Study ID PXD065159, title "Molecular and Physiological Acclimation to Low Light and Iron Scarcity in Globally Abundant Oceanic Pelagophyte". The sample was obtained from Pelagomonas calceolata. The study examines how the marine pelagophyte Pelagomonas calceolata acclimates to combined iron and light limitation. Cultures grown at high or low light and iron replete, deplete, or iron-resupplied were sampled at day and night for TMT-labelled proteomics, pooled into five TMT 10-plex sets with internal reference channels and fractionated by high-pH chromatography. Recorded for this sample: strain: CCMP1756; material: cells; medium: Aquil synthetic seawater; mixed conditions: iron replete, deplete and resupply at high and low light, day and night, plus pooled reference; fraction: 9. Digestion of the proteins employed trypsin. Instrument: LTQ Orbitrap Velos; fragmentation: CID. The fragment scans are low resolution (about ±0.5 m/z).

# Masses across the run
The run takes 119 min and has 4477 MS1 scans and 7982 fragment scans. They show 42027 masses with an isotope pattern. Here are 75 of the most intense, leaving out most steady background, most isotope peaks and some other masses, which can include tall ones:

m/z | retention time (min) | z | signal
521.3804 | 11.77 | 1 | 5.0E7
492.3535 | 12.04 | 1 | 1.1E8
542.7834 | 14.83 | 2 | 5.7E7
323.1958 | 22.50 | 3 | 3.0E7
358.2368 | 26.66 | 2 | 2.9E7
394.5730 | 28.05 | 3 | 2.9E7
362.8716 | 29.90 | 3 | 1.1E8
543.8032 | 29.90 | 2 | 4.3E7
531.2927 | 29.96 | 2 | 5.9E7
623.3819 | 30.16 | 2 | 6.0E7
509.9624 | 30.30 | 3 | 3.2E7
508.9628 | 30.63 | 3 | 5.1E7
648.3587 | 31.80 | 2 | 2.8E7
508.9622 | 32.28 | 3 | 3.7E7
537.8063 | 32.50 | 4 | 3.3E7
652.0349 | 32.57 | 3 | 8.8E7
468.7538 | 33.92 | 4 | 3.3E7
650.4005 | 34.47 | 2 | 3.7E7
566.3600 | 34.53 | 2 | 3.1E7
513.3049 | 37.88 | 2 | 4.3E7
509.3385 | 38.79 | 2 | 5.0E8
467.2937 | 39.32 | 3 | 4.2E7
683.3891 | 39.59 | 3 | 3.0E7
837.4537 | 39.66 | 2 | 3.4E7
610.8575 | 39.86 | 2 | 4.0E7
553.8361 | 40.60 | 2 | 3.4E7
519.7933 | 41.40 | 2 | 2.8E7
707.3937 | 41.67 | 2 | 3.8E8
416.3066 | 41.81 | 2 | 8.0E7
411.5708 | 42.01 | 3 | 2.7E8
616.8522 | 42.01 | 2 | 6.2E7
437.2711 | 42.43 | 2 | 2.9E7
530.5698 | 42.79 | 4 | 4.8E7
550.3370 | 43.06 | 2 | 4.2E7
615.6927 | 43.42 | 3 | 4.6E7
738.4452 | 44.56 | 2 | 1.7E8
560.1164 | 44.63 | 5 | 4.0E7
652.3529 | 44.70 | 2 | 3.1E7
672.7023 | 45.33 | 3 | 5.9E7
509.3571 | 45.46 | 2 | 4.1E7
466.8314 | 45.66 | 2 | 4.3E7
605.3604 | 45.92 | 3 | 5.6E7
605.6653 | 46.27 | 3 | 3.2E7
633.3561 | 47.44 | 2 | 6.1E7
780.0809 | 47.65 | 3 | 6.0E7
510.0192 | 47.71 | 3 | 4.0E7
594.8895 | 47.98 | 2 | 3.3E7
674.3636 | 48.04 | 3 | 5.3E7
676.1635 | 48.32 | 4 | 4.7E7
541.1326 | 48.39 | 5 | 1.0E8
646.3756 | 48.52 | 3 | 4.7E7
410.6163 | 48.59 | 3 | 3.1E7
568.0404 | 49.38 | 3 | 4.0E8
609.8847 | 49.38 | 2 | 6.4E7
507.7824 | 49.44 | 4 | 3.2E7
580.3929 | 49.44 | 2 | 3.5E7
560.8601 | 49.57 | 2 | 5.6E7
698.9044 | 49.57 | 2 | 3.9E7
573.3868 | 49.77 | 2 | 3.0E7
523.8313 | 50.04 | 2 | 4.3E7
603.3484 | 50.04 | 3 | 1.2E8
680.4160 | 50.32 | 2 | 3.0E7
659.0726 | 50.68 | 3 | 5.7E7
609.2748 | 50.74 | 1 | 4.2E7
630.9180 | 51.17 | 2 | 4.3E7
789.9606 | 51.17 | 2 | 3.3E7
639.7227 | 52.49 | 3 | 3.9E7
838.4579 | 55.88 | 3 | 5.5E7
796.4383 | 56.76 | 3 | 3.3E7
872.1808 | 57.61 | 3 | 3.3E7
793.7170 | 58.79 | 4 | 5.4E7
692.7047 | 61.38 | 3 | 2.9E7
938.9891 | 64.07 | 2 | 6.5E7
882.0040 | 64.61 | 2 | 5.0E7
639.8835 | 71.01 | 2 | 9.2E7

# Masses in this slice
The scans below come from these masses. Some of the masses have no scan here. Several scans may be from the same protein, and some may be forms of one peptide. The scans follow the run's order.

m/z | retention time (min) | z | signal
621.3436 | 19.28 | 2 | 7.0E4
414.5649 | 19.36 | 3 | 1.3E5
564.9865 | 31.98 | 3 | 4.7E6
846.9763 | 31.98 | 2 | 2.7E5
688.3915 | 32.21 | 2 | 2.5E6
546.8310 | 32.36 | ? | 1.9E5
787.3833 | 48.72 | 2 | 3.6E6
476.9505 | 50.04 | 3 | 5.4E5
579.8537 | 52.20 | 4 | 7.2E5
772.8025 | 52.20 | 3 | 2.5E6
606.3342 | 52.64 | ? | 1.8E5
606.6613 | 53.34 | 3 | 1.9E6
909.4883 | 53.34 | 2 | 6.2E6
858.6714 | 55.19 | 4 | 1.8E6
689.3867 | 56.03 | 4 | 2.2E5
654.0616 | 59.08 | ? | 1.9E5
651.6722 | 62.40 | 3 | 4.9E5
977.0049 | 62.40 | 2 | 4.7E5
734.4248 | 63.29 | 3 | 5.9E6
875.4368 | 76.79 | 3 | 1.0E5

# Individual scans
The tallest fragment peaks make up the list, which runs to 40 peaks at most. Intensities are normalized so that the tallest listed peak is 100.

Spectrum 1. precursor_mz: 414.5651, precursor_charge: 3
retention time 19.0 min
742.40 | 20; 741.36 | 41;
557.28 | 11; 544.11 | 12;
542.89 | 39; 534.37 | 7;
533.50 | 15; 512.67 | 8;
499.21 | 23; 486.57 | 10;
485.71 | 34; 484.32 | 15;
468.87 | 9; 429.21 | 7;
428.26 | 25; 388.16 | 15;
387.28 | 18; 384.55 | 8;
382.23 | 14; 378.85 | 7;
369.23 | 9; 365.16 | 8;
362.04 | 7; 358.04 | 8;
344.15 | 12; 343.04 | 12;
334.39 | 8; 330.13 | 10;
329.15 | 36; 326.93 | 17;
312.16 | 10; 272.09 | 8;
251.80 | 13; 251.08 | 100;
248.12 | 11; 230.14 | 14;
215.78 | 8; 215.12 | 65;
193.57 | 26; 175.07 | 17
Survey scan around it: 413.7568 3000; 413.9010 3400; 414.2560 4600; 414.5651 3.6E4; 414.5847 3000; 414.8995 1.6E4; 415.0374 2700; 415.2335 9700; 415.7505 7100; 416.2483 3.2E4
Suggested sequence: [+229.1629]-RDPSEVGPR 99%
Protein: Cation-transporting P-type ATPase N-terminal domain-containing protein (PECAL_6P04890, A0A8J2T1N8)
Peak identities: 175.07 -> y1, 193.57 -> b1(2+), 215.12 -> y4(2+), 251.08 -> b2(2+), 272.09 -> y2, 312.16 -> y3-NH3, 329.15 -> y3, 334.39 -> b4-H2O(2+), 343.04 -> b4(2+), 362.04 -> y7-H2O(2+), 428.26 -> y4, 485.71 -> b7(2+), 557.28 -> y5, 741.36 -> y7, 742.40 -> y7+i

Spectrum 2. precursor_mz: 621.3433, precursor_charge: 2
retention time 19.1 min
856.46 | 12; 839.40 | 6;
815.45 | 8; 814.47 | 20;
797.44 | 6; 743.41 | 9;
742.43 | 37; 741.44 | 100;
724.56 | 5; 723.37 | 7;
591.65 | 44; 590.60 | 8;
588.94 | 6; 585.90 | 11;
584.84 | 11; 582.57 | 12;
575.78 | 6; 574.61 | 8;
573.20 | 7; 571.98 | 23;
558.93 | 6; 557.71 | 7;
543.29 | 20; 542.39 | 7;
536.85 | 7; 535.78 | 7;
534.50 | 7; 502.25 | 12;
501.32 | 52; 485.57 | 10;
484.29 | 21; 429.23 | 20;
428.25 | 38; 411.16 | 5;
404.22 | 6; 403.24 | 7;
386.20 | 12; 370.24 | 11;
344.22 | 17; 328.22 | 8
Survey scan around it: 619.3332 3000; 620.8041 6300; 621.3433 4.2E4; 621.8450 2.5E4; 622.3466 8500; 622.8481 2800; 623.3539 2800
Suggested sequence: [+229.1629]-RDPSEVGPR 99%
Protein: Cation-transporting P-type ATPase N-terminal domain-containing protein (PECAL_6P04890, A0A8J2T1N8)
Peak identities: 386.20 -> b1, 411.16 -> y4-NH3, 428.25 -> y4, 484.29 -> b2-NH3, 501.32 -> b2, 502.25 -> b2+i, 723.37 -> y7-H2O, 741.44 -> y7, 742.43 -> y7+i, 797.44 -> b5-NH3, 814.47 -> b5, 815.45 -> b5+i, 839.40 -> y8-NH3, 856.46 -> y8

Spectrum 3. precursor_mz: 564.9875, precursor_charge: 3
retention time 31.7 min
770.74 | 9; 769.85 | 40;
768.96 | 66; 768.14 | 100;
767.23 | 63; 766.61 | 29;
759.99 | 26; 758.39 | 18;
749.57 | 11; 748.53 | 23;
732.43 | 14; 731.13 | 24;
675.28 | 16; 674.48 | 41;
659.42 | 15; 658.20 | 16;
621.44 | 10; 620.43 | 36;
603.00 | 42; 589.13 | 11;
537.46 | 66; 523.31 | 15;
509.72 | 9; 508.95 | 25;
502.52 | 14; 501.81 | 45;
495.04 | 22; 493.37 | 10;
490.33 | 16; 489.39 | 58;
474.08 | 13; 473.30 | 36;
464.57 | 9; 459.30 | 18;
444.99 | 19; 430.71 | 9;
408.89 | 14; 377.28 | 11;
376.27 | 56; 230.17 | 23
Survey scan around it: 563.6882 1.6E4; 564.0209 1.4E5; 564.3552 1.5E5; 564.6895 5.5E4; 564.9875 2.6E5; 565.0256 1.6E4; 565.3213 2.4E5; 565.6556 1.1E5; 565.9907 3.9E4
Suggested sequence: [+229.1629]-TRGNASEGAMIK[+229.1629] 99%
Protein: Cation-transporting P-type ATPase N-terminal domain-containing protein (PECAL_6P04890, A0A8J2T1N8)
Peak identities: 376.27 -> y1, 377.28 -> y1+i, 408.89 -> b6(2+), 459.30 -> a2, 473.30 -> b7(2+), 489.39 -> y2, 490.33 -> y2+i, 501.81 -> b8(2+), 537.46 -> b9(2+), 603.00 -> b10(2+), 620.43 -> y3, 621.44 -> y3+i, 674.48 -> y4-NH3, 675.28 -> y4-NH3+i, 748.53 -> y5, 749.57 -> y5+i

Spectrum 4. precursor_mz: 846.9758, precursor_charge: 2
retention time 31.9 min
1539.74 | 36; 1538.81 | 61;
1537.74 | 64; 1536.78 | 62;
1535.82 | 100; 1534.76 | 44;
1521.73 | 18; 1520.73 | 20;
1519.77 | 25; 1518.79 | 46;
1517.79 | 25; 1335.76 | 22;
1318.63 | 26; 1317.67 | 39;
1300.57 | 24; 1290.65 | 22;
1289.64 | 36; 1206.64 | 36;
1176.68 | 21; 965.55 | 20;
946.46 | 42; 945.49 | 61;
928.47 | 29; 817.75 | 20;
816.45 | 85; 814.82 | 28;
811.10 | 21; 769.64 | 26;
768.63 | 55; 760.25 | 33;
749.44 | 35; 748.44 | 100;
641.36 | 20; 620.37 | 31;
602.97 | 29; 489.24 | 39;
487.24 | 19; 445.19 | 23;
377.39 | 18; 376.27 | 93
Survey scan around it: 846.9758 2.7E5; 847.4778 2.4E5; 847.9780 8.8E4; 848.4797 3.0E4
The same neutral mass as scan 3, at another charge and at about the same time. Shared peaks include that scan's b10(2+), y1, y2, y3 and y5.
Suggested sequence: [+229.1629]-TRGNASEGAMIK[+229.1629] 99%
Protein: Cation-transporting P-type ATPase N-terminal domain-containing protein (PECAL_6P04890, A0A8J2T1N8)
Peak identities: 376.27 -> y1, 377.39 -> y1+i, 487.24 -> b2, 489.24 -> y2, 602.97 -> b10(2+), 620.37 -> y3, 641.36 -> b4-NH3, 748.44 -> y5, 749.44 -> y5+i, 816.45 -> b6, 928.47 -> b7-NH3, 945.49 -> b7, 946.46 -> b7+i, 1176.68 -> a10, 1206.64 -> y10, 1300.57 -> b11-NH3, 1317.67 -> b11, 1318.63 -> b11+i

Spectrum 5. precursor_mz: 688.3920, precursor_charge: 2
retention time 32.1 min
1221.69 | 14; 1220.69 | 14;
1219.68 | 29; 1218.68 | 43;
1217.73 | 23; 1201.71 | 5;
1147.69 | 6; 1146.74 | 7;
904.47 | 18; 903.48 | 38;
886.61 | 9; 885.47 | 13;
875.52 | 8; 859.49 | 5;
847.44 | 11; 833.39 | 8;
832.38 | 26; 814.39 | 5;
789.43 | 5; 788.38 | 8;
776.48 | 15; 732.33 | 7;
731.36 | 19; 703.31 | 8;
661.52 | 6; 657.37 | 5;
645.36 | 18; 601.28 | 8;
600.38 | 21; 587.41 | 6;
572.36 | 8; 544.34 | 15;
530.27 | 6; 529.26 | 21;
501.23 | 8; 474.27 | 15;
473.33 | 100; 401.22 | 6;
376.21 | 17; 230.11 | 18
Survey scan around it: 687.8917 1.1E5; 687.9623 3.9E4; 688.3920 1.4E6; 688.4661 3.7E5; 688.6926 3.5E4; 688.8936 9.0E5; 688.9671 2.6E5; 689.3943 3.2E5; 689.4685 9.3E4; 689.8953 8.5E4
Suggested sequence: [+229.1629]-GGGQAMTAPK[+229.1629] 99%
Protein: Uncharacterized protein (PECAL_2P12550, A0A8J2WW66)
Peak identities: 376.21 -> y1, 401.22 -> b3, 473.33 -> y2, 474.27 -> y2+i, 501.23 -> a4, 529.26 -> b4, 530.27 -> b4+i, 544.34 -> y3, 572.36 -> a5, 600.38 -> b5, 601.28 -> b5+i, 645.36 -> y4, 703.31 -> a6, 731.36 -> b6, 732.33 -> b6+i, 776.48 -> y5, 814.39 -> b7-H2O, 832.38 -> b7, 833.39 -> b7+i, 847.44 -> y6, 875.52 -> a8, 885.47 -> b8-H2O, 886.61 -> b8-H2O+i, 903.48 -> b8, 904.47 -> b8+i

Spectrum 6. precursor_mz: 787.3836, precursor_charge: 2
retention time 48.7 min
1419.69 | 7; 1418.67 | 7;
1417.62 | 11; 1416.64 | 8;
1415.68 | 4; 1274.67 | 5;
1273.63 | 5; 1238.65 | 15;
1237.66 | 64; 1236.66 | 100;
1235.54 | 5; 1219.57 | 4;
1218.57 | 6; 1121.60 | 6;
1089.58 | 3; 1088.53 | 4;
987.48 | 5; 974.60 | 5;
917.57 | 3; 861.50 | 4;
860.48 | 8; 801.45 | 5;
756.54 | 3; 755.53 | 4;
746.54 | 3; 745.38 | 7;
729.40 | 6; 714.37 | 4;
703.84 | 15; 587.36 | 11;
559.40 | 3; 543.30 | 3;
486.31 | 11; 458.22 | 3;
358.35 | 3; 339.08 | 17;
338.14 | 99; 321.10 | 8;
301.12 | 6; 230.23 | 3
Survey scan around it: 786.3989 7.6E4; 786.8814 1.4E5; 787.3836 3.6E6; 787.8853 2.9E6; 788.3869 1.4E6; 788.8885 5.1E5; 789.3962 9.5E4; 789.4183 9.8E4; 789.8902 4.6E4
Suggested sequence: [+229.1629]-AGQTWSGGFDYR 99%
Protein: Cation-transporting P-type ATPase N-terminal domain-containing protein (PECAL_6P04890, A0A8J2T1N8)
Peak identities: 301.12 -> b1, 321.10 -> y2-NH3, 338.14 -> y2, 358.35 -> b2, 458.22 -> a3, 486.31 -> b3, 559.40 -> a4, 587.36 -> b4, 714.37 -> y6, 745.38 -> a5, 755.53 -> b5-H2O, 801.45 -> y7, 860.48 -> b6, 861.50 -> b6+i, 917.57 -> b7, 974.60 -> b8, 987.48 -> y8, 1088.53 -> y9, 1089.58 -> y9+i, 1121.60 -> b9, 1218.57 -> b10-H2O, 1236.66 -> b10, 1237.66 -> b10+i, 1273.63 -> y11, 1274.67 -> y11+i

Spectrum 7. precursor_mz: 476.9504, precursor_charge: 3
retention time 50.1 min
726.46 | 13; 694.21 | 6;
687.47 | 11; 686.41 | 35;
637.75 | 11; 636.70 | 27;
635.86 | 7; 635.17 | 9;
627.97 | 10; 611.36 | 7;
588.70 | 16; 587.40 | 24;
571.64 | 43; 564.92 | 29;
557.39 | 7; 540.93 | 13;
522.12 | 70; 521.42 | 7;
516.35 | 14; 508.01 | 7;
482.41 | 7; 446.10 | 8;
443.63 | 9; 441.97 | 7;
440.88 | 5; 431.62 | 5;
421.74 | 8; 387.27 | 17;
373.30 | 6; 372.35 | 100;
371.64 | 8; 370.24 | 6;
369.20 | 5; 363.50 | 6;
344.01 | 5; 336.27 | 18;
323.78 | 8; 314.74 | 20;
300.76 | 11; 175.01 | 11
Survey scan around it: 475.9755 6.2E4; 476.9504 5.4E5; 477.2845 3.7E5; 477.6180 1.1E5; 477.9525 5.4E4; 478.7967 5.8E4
Suggested sequence: [+229.1629]-RLEDVAEVLR 99%
Protein: Glycosyltransferase subfamily 4-like N-terminal domain-containing protein (PECAL_1P24090, A0A8J2SCF4)
Peak identities: 175.01 -> y1, 314.74 -> b3(2+), 344.01 -> y6(2+), 369.20 -> y3-H2O, 370.24 -> y3-NH3, 372.35 -> b4(2+), 387.27 -> y3, 421.74 -> b5(2+), 482.41 -> b2-NH3, 516.35 -> y4, 522.12 -> b7(2+) or y9(2+), 571.64 -> b8(2+), 587.40 -> y5, 611.36 -> b3-NH3, 627.97 -> b9(2+), 686.41 -> y6, 687.47 -> y6+i, 726.46 -> b4-NH3

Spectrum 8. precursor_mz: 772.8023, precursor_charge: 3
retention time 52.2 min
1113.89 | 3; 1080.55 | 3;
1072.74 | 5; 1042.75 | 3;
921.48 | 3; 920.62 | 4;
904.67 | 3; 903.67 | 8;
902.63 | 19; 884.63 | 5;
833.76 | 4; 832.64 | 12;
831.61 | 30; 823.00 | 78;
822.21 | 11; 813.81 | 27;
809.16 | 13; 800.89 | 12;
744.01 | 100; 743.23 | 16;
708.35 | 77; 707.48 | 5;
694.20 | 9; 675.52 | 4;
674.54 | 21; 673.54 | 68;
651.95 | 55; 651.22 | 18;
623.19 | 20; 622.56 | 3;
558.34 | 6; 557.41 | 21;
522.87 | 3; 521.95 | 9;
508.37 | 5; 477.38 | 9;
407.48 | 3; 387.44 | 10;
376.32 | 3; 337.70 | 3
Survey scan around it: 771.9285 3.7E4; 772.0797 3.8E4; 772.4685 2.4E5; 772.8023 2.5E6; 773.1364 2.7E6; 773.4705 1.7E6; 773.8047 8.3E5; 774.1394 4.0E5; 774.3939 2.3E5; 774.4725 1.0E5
Suggested sequence: [+229.1629]-K[+229.1629]ADIGVAMGIAGTPVTK[+229.1629] 99%
Protein: Cation-transporting P-type ATPase N-terminal domain-containing protein (PECAL_6P04890, A0A8J2T1N8)
Peak identities: 376.32 -> y1, 387.44 -> b3(2+), 477.38 -> y2, 508.37 -> y8(2+), 521.95 -> b6(2+), 557.41 -> b7(2+), 623.19 -> b8(2+), 651.22 -> b9(2+), 673.54 -> y4, 674.54 -> y4+i, 708.35 -> b10(2+), 813.81 -> b13-H2O(2+), 831.61 -> y6, 832.64 -> y6+i, 884.63 -> y7-H2O, 902.63 -> y7, 903.67 -> y7+i, 920.62 -> b15(2+), 1042.75 -> b6, 1072.74 -> y9, 1113.89 -> b7

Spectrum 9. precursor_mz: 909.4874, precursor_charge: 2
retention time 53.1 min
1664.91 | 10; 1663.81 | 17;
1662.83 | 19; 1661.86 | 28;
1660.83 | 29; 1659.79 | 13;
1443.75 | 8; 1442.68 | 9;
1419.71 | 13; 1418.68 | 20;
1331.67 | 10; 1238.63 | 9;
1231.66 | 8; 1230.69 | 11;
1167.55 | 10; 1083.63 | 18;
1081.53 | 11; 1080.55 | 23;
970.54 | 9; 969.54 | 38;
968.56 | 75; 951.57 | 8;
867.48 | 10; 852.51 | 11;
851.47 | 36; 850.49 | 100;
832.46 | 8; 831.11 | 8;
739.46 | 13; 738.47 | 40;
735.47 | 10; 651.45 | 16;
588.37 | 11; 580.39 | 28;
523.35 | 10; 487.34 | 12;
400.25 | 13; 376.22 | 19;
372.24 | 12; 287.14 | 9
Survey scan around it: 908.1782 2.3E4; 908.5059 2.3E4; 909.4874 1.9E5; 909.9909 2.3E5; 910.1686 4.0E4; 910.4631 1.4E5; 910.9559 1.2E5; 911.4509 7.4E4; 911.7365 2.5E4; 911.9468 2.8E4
Suggested sequence: [+229.1629]-GISTFDTESAGFK[+229.1629] 99%
Protein: Cation-transporting P-type ATPase N-terminal domain-containing protein (PECAL_6P04890, A0A8J2T1N8)
Peak identities: 287.14 -> b1, 372.24 -> a2, 376.22 -> y1, 400.25 -> b2, 487.34 -> b3, 523.35 -> y2, 580.39 -> y3, 588.37 -> b4, 651.45 -> y4, 735.47 -> b5, 738.47 -> y5, 739.46 -> y5+i, 832.46 -> b6-H2O, 850.49 -> b6, 851.47 -> b6+i, 867.48 -> y6, 968.56 -> y7, 969.54 -> y7+i, 1080.55 -> b8, 1081.53 -> b8+i, 1083.63 -> y8, 1167.55 -> b9, 1230.69 -> y9, 1231.66 -> y9+i, 1238.63 -> b10, 1331.67 -> y10, 1418.68 -> y11, 1419.71 -> y11+i, 1442.68 -> b12, 1443.75 -> b12+i

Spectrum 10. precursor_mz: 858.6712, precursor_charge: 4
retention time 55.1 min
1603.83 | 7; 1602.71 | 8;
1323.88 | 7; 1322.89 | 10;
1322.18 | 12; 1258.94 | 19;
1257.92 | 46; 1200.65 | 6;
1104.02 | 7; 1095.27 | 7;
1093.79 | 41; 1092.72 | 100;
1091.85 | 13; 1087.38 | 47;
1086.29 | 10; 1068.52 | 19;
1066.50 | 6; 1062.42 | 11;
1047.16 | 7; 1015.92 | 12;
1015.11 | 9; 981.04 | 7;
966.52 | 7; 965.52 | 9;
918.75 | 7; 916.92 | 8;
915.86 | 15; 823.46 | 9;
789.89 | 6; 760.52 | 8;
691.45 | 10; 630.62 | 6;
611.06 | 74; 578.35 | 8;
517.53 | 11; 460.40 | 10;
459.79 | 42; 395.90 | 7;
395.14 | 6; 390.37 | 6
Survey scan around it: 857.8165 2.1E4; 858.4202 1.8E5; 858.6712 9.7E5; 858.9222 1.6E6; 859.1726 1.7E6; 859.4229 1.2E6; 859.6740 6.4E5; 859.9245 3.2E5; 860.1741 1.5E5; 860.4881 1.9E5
Suggested sequence: [+229.1629]-C[+57.0215]STLC[+57.0215]NTC[+57.0215]NFDK[+229.1629]YFEDEVTGK[+229.1629]R 99%
Protein: Cation-transporting P-type ATPase N-terminal domain-containing protein (PECAL_6P04890, A0A8J2T1N8)
Peak identities: 390.37 -> b1, 459.79 -> y6(2+), 517.53 -> y7(2+), 578.35 -> b3, 611.06 -> y11(3+), 691.45 -> b4, 823.46 -> y16(3+) or a5, 915.86 -> y11(2+), 918.75 -> y6, 965.52 -> b6, 966.52 -> b6+i, 1015.11 -> y21(3+), 1062.42 -> b13(2+), 1066.50 -> b7, 1104.02 -> y14(2+), 1257.92 -> b16(2+), 1322.18 -> b17(2+), 1602.71 -> b11, 1603.83 -> b11+i

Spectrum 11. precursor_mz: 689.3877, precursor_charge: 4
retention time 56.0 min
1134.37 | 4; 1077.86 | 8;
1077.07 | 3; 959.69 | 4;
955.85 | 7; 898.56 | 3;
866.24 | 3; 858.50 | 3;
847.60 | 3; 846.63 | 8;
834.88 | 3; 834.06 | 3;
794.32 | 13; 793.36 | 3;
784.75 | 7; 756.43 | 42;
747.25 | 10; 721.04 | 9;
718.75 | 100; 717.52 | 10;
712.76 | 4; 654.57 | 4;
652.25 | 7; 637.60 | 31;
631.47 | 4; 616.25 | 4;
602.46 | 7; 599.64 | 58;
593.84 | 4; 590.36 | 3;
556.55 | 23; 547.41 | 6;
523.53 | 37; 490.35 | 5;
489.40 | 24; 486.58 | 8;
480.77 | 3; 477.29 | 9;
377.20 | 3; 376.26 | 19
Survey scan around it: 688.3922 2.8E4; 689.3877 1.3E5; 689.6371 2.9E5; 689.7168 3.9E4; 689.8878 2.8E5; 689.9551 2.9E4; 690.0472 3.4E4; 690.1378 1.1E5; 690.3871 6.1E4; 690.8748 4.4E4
Suggested sequence: [+229.1629]-LRQNVTMTEHQVELEDLLK[+229.1629] 99%
Protein: Cation-transporting P-type ATPase N-terminal domain-containing protein (PECAL_6P04890, A0A8J2T1N8)
Peak identities: 376.26 -> y1, 377.20 -> y1+i, 489.40 -> y2, 490.35 -> y2+i, 523.53 -> b11(3+), 556.55 -> b12(3+), 602.46 -> y3, 717.52 -> y4, 718.75 -> b16(3+), 756.43 -> b17(3+), 834.06 -> b12(2+), 846.63 -> y5, 847.60 -> y5+i, 959.69 -> y6, 1077.07 -> b16(2+)

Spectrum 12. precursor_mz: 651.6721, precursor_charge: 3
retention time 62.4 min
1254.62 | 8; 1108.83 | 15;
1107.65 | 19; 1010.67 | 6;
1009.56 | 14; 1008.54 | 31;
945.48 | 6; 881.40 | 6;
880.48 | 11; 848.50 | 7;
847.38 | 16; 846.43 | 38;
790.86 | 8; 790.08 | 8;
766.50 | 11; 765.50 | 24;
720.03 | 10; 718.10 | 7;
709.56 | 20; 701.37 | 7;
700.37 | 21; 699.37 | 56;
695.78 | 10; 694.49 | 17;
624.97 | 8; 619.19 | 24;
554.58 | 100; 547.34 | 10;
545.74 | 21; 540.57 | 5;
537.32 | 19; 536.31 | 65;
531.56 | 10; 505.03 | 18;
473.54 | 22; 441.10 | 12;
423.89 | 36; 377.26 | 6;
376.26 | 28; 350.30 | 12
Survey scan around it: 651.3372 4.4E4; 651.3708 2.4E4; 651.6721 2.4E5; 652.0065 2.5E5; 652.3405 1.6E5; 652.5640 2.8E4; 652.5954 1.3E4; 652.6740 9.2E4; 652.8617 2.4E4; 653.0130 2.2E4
Suggested sequence: [+229.1629]-LGFFADQVM[+15.9949]YC[+57.0215]K[+229.1629] 99%
Protein: Cation-transporting P-type ATPase N-terminal domain-containing protein (PECAL_6P04890, A0A8J2T1N8)
Peak identities: 350.30 -> y3(2+), 376.26 -> y1, 377.26 -> y1+i, 423.89 -> y4(2+), 441.10 -> b6(2+), 473.54 -> y5(2+), 505.03 -> b7(2+), 536.31 -> y2, 547.34 -> b3, 554.58 -> b8(2+), 694.49 -> b4, 699.37 -> y3, 700.37 -> y3+i, 709.56 -> b10(2+), 765.50 -> b5, 766.50 -> b5+i, 846.43 -> y4, 847.38 -> y4+i, 880.48 -> b6, 881.40 -> b6+i, 945.48 -> y5, 1008.54 -> b7, 1009.56 -> b7+i, 1107.65 -> b8, 1108.83 -> b8+i, 1254.62 -> b9

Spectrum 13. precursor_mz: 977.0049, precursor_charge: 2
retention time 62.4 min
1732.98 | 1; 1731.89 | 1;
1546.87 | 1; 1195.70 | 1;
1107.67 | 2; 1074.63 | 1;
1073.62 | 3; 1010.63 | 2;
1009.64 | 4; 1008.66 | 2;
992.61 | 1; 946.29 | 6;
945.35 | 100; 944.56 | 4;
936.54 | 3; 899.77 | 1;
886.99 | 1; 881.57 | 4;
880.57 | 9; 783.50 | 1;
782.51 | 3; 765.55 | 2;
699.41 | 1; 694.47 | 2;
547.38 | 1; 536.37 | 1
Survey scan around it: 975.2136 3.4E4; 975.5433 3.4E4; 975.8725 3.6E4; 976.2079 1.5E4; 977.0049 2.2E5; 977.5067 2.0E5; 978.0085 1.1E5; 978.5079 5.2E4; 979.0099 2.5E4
Same neutral mass as scan 12, at another charge and at about the same time. The peaks in common include scan 12's b4, b5, b6, b7, b8, y2, y3 and y5.
Suggested sequence: [+229.1629]-LGFFADQVM[+15.9949]YC[+57.0215]K[+229.1629] 99%
Protein: Cation-transporting P-type ATPase N-terminal domain-containing protein (PECAL_6P04890, A0A8J2T1N8)
Peak identities: 536.37 -> y2, 547.38 -> b3, 694.47 -> b4, 699.41 -> y3, 765.55 -> b5, 880.57 -> b6, 881.57 -> b6+i, 945.35 -> y5, 946.29 -> y5+i, 1008.66 -> b7, 1073.62 -> y6, 1074.63 -> y6+i, 1107.67 -> b8

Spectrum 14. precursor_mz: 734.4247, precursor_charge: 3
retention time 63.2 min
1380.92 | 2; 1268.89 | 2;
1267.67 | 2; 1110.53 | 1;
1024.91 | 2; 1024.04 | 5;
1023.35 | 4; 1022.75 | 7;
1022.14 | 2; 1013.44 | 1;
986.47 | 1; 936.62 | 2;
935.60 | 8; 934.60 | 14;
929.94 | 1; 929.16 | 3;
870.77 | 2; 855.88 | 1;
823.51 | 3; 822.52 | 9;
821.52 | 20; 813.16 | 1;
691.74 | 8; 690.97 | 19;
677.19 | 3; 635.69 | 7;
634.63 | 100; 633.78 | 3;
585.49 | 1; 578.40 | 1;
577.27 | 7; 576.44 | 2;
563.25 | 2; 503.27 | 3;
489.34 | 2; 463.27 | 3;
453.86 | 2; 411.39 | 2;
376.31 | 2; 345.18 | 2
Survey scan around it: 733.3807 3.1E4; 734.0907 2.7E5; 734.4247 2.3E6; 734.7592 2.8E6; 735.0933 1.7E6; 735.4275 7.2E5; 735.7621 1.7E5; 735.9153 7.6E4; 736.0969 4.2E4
Suggested sequence: [+229.1629]-DFGK[+229.1629]VFDIPFNSK[+229.1629] 99%
Protein: Cation-transporting P-type ATPase N-terminal domain-containing protein (PECAL_6P04890, A0A8J2T1N8)
Peak identities: 345.18 -> b1, 411.39 -> y5(2+), 463.27 -> y2, 503.27 -> b5(2+), 577.27 -> y3, 578.40 -> y3+i, 634.63 -> b7(2+), 690.97 -> b8(2+), 821.52 -> y5, 822.52 -> y5+i, 929.16 -> y12(2+), 934.60 -> y6, 935.60 -> y6+i, 1267.67 -> b7

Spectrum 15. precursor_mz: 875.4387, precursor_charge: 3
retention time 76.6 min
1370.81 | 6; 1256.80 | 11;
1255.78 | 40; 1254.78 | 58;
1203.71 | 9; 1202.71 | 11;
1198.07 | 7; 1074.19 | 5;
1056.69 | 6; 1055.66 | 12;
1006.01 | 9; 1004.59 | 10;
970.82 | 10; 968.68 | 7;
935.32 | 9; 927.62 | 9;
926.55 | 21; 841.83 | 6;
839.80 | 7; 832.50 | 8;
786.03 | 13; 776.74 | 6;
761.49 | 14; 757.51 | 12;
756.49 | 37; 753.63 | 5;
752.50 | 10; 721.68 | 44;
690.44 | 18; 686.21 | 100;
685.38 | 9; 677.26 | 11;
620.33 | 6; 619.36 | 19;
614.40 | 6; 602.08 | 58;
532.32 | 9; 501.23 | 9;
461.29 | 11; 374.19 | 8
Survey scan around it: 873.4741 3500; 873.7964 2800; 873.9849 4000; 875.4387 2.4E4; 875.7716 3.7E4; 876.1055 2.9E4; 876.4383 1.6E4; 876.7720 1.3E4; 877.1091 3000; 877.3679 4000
Suggested sequence: [+42.0106]-MDVLLAAVAEQAPAPTGDAAASASAAGR 99%
Protein: Uncharacterized protein (PCAL00307_LOCUS7028, A0A7S3ZRN5)
Peak identities: 374.19 -> y4, 461.29 -> y5, 501.23 -> b4, 532.32 -> y6, 602.08 -> y14(2+), 614.40 -> b5, 619.36 -> y7, 620.33 -> y7+i, 685.38 -> b6, 686.21 -> y16(2+), 690.44 -> y8, 721.68 -> y17(2+), 756.49 -> b7, 757.51 -> b7+i, 761.49 -> y9, 832.50 -> y10, 839.80 -> b17(2+), 926.55 -> b9, 927.62 -> b9+i, 935.32 -> y21(2+), 970.82 -> y22(2+), 1004.59 -> y12, 1006.01 -> y23(2+), 1055.66 -> b10, 1056.69 -> b10+i, 1202.71 -> y14, 1203.71 -> y14+i, 1254.78 -> b12, 1255.78 -> b12+i, 1370.81 -> y16

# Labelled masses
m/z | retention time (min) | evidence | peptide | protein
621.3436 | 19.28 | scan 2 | [+229.1629]-RDPSEVGPR | Cation-transporting P-type ATPase N-terminal domain-containing protein (A0A8J2T1N8)
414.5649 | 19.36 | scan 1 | [+229.1629]-RDPSEVGPR | Cation-transporting P-type ATPase N-terminal domain-containing protein (A0A8J2T1N8)
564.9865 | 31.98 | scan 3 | [+229.1629]-TRGNASEGAMIK[+229.1629] | Cation-transporting P-type ATPase N-terminal domain-containing protein (A0A8J2T1N8)
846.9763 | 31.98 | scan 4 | [+229.1629]-TRGNASEGAMIK[+229.1629] | Cation-transporting P-type ATPase N-terminal domain-containing protein (A0A8J2T1N8)
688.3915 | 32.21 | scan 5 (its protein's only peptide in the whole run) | [+229.1629]-GGGQAMTAPK[+229.1629] | Uncharacterized protein (A0A8J2WW66) (rests on one peptide)
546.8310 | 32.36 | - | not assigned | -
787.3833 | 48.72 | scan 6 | [+229.1629]-AGQTWSGGFDYR | Cation-transporting P-type ATPase N-terminal domain-containing protein (A0A8J2T1N8)
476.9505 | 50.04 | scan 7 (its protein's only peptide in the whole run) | [+229.1629]-RLEDVAEVLR | Glycosyltransferase subfamily 4-like N-terminal domain-containing protein (A0A8J2SCF4) (rests on one peptide)
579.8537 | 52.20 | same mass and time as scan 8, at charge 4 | [+229.1629]-K[+229.1629]ADIGVAMGIAGTPVTK[+229.1629] | Cation-transporting P-type ATPase N-terminal domain-containing protein (A0A8J2T1N8)
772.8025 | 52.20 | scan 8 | [+229.1629]-K[+229.1629]ADIGVAMGIAGTPVTK[+229.1629] | Cation-transporting P-type ATPase N-terminal domain-containing protein (A0A8J2T1N8)
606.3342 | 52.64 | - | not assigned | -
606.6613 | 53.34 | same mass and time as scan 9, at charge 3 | [+229.1629]-GISTFDTESAGFK[+229.1629] | Cation-transporting P-type ATPase N-terminal domain-containing protein (A0A8J2T1N8)
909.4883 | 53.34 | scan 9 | [+229.1629]-GISTFDTESAGFK[+229.1629] | Cation-transporting P-type ATPase N-terminal domain-containing protein (A0A8J2T1N8)
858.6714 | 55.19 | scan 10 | [+229.1629]-C[+57.0215]STLC[+57.0215]NTC[+57.0215]NFDK[+229.1629]YFEDEVTGK[+229.1629]R | Cation-transporting P-type ATPase N-terminal domain-containing protein (A0A8J2T1N8)
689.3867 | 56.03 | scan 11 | [+229.1629]-LRQNVTMTEHQVELEDLLK[+229.1629] | Cation-transporting P-type ATPase N-terminal domain-containing protein (A0A8J2T1N8)
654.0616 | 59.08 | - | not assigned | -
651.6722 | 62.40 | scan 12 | [+229.1629]-LGFFADQVM[+15.9949]YC[+57.0215]K[+229.1629] | Cation-transporting P-type ATPase N-terminal domain-containing protein (A0A8J2T1N8)
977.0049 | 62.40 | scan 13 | [+229.1629]-LGFFADQVM[+15.9949]YC[+57.0215]K[+229.1629] | Cation-transporting P-type ATPase N-terminal domain-containing protein (A0A8J2T1N8)
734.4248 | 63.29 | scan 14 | [+229.1629]-DFGK[+229.1629]VFDIPFNSK[+229.1629] | Cation-transporting P-type ATPase N-terminal domain-containing protein (A0A8J2T1N8)
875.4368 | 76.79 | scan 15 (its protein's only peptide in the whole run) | [+42.0106]-MDVLLAAVAEQAPAPTGDAAASASAAGR | Uncharacterized protein (A0A7S3ZRN5) (rests on one peptide)

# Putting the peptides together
- Scans 1, 2, 3, 4, 6, 8, 9, 10, 11, 12, 13 and 14: 9 peptides of Cation-transporting P-type ATPase N-terminal domain-containing protein (PECAL_6P04890, A0A8J2T1N8). These scans cover residues 26-44, 397-409, 414-435, 459-470, 492-504, 799-815, 968-979, 1017-1025 and 1058-1069 of its 1532 residues.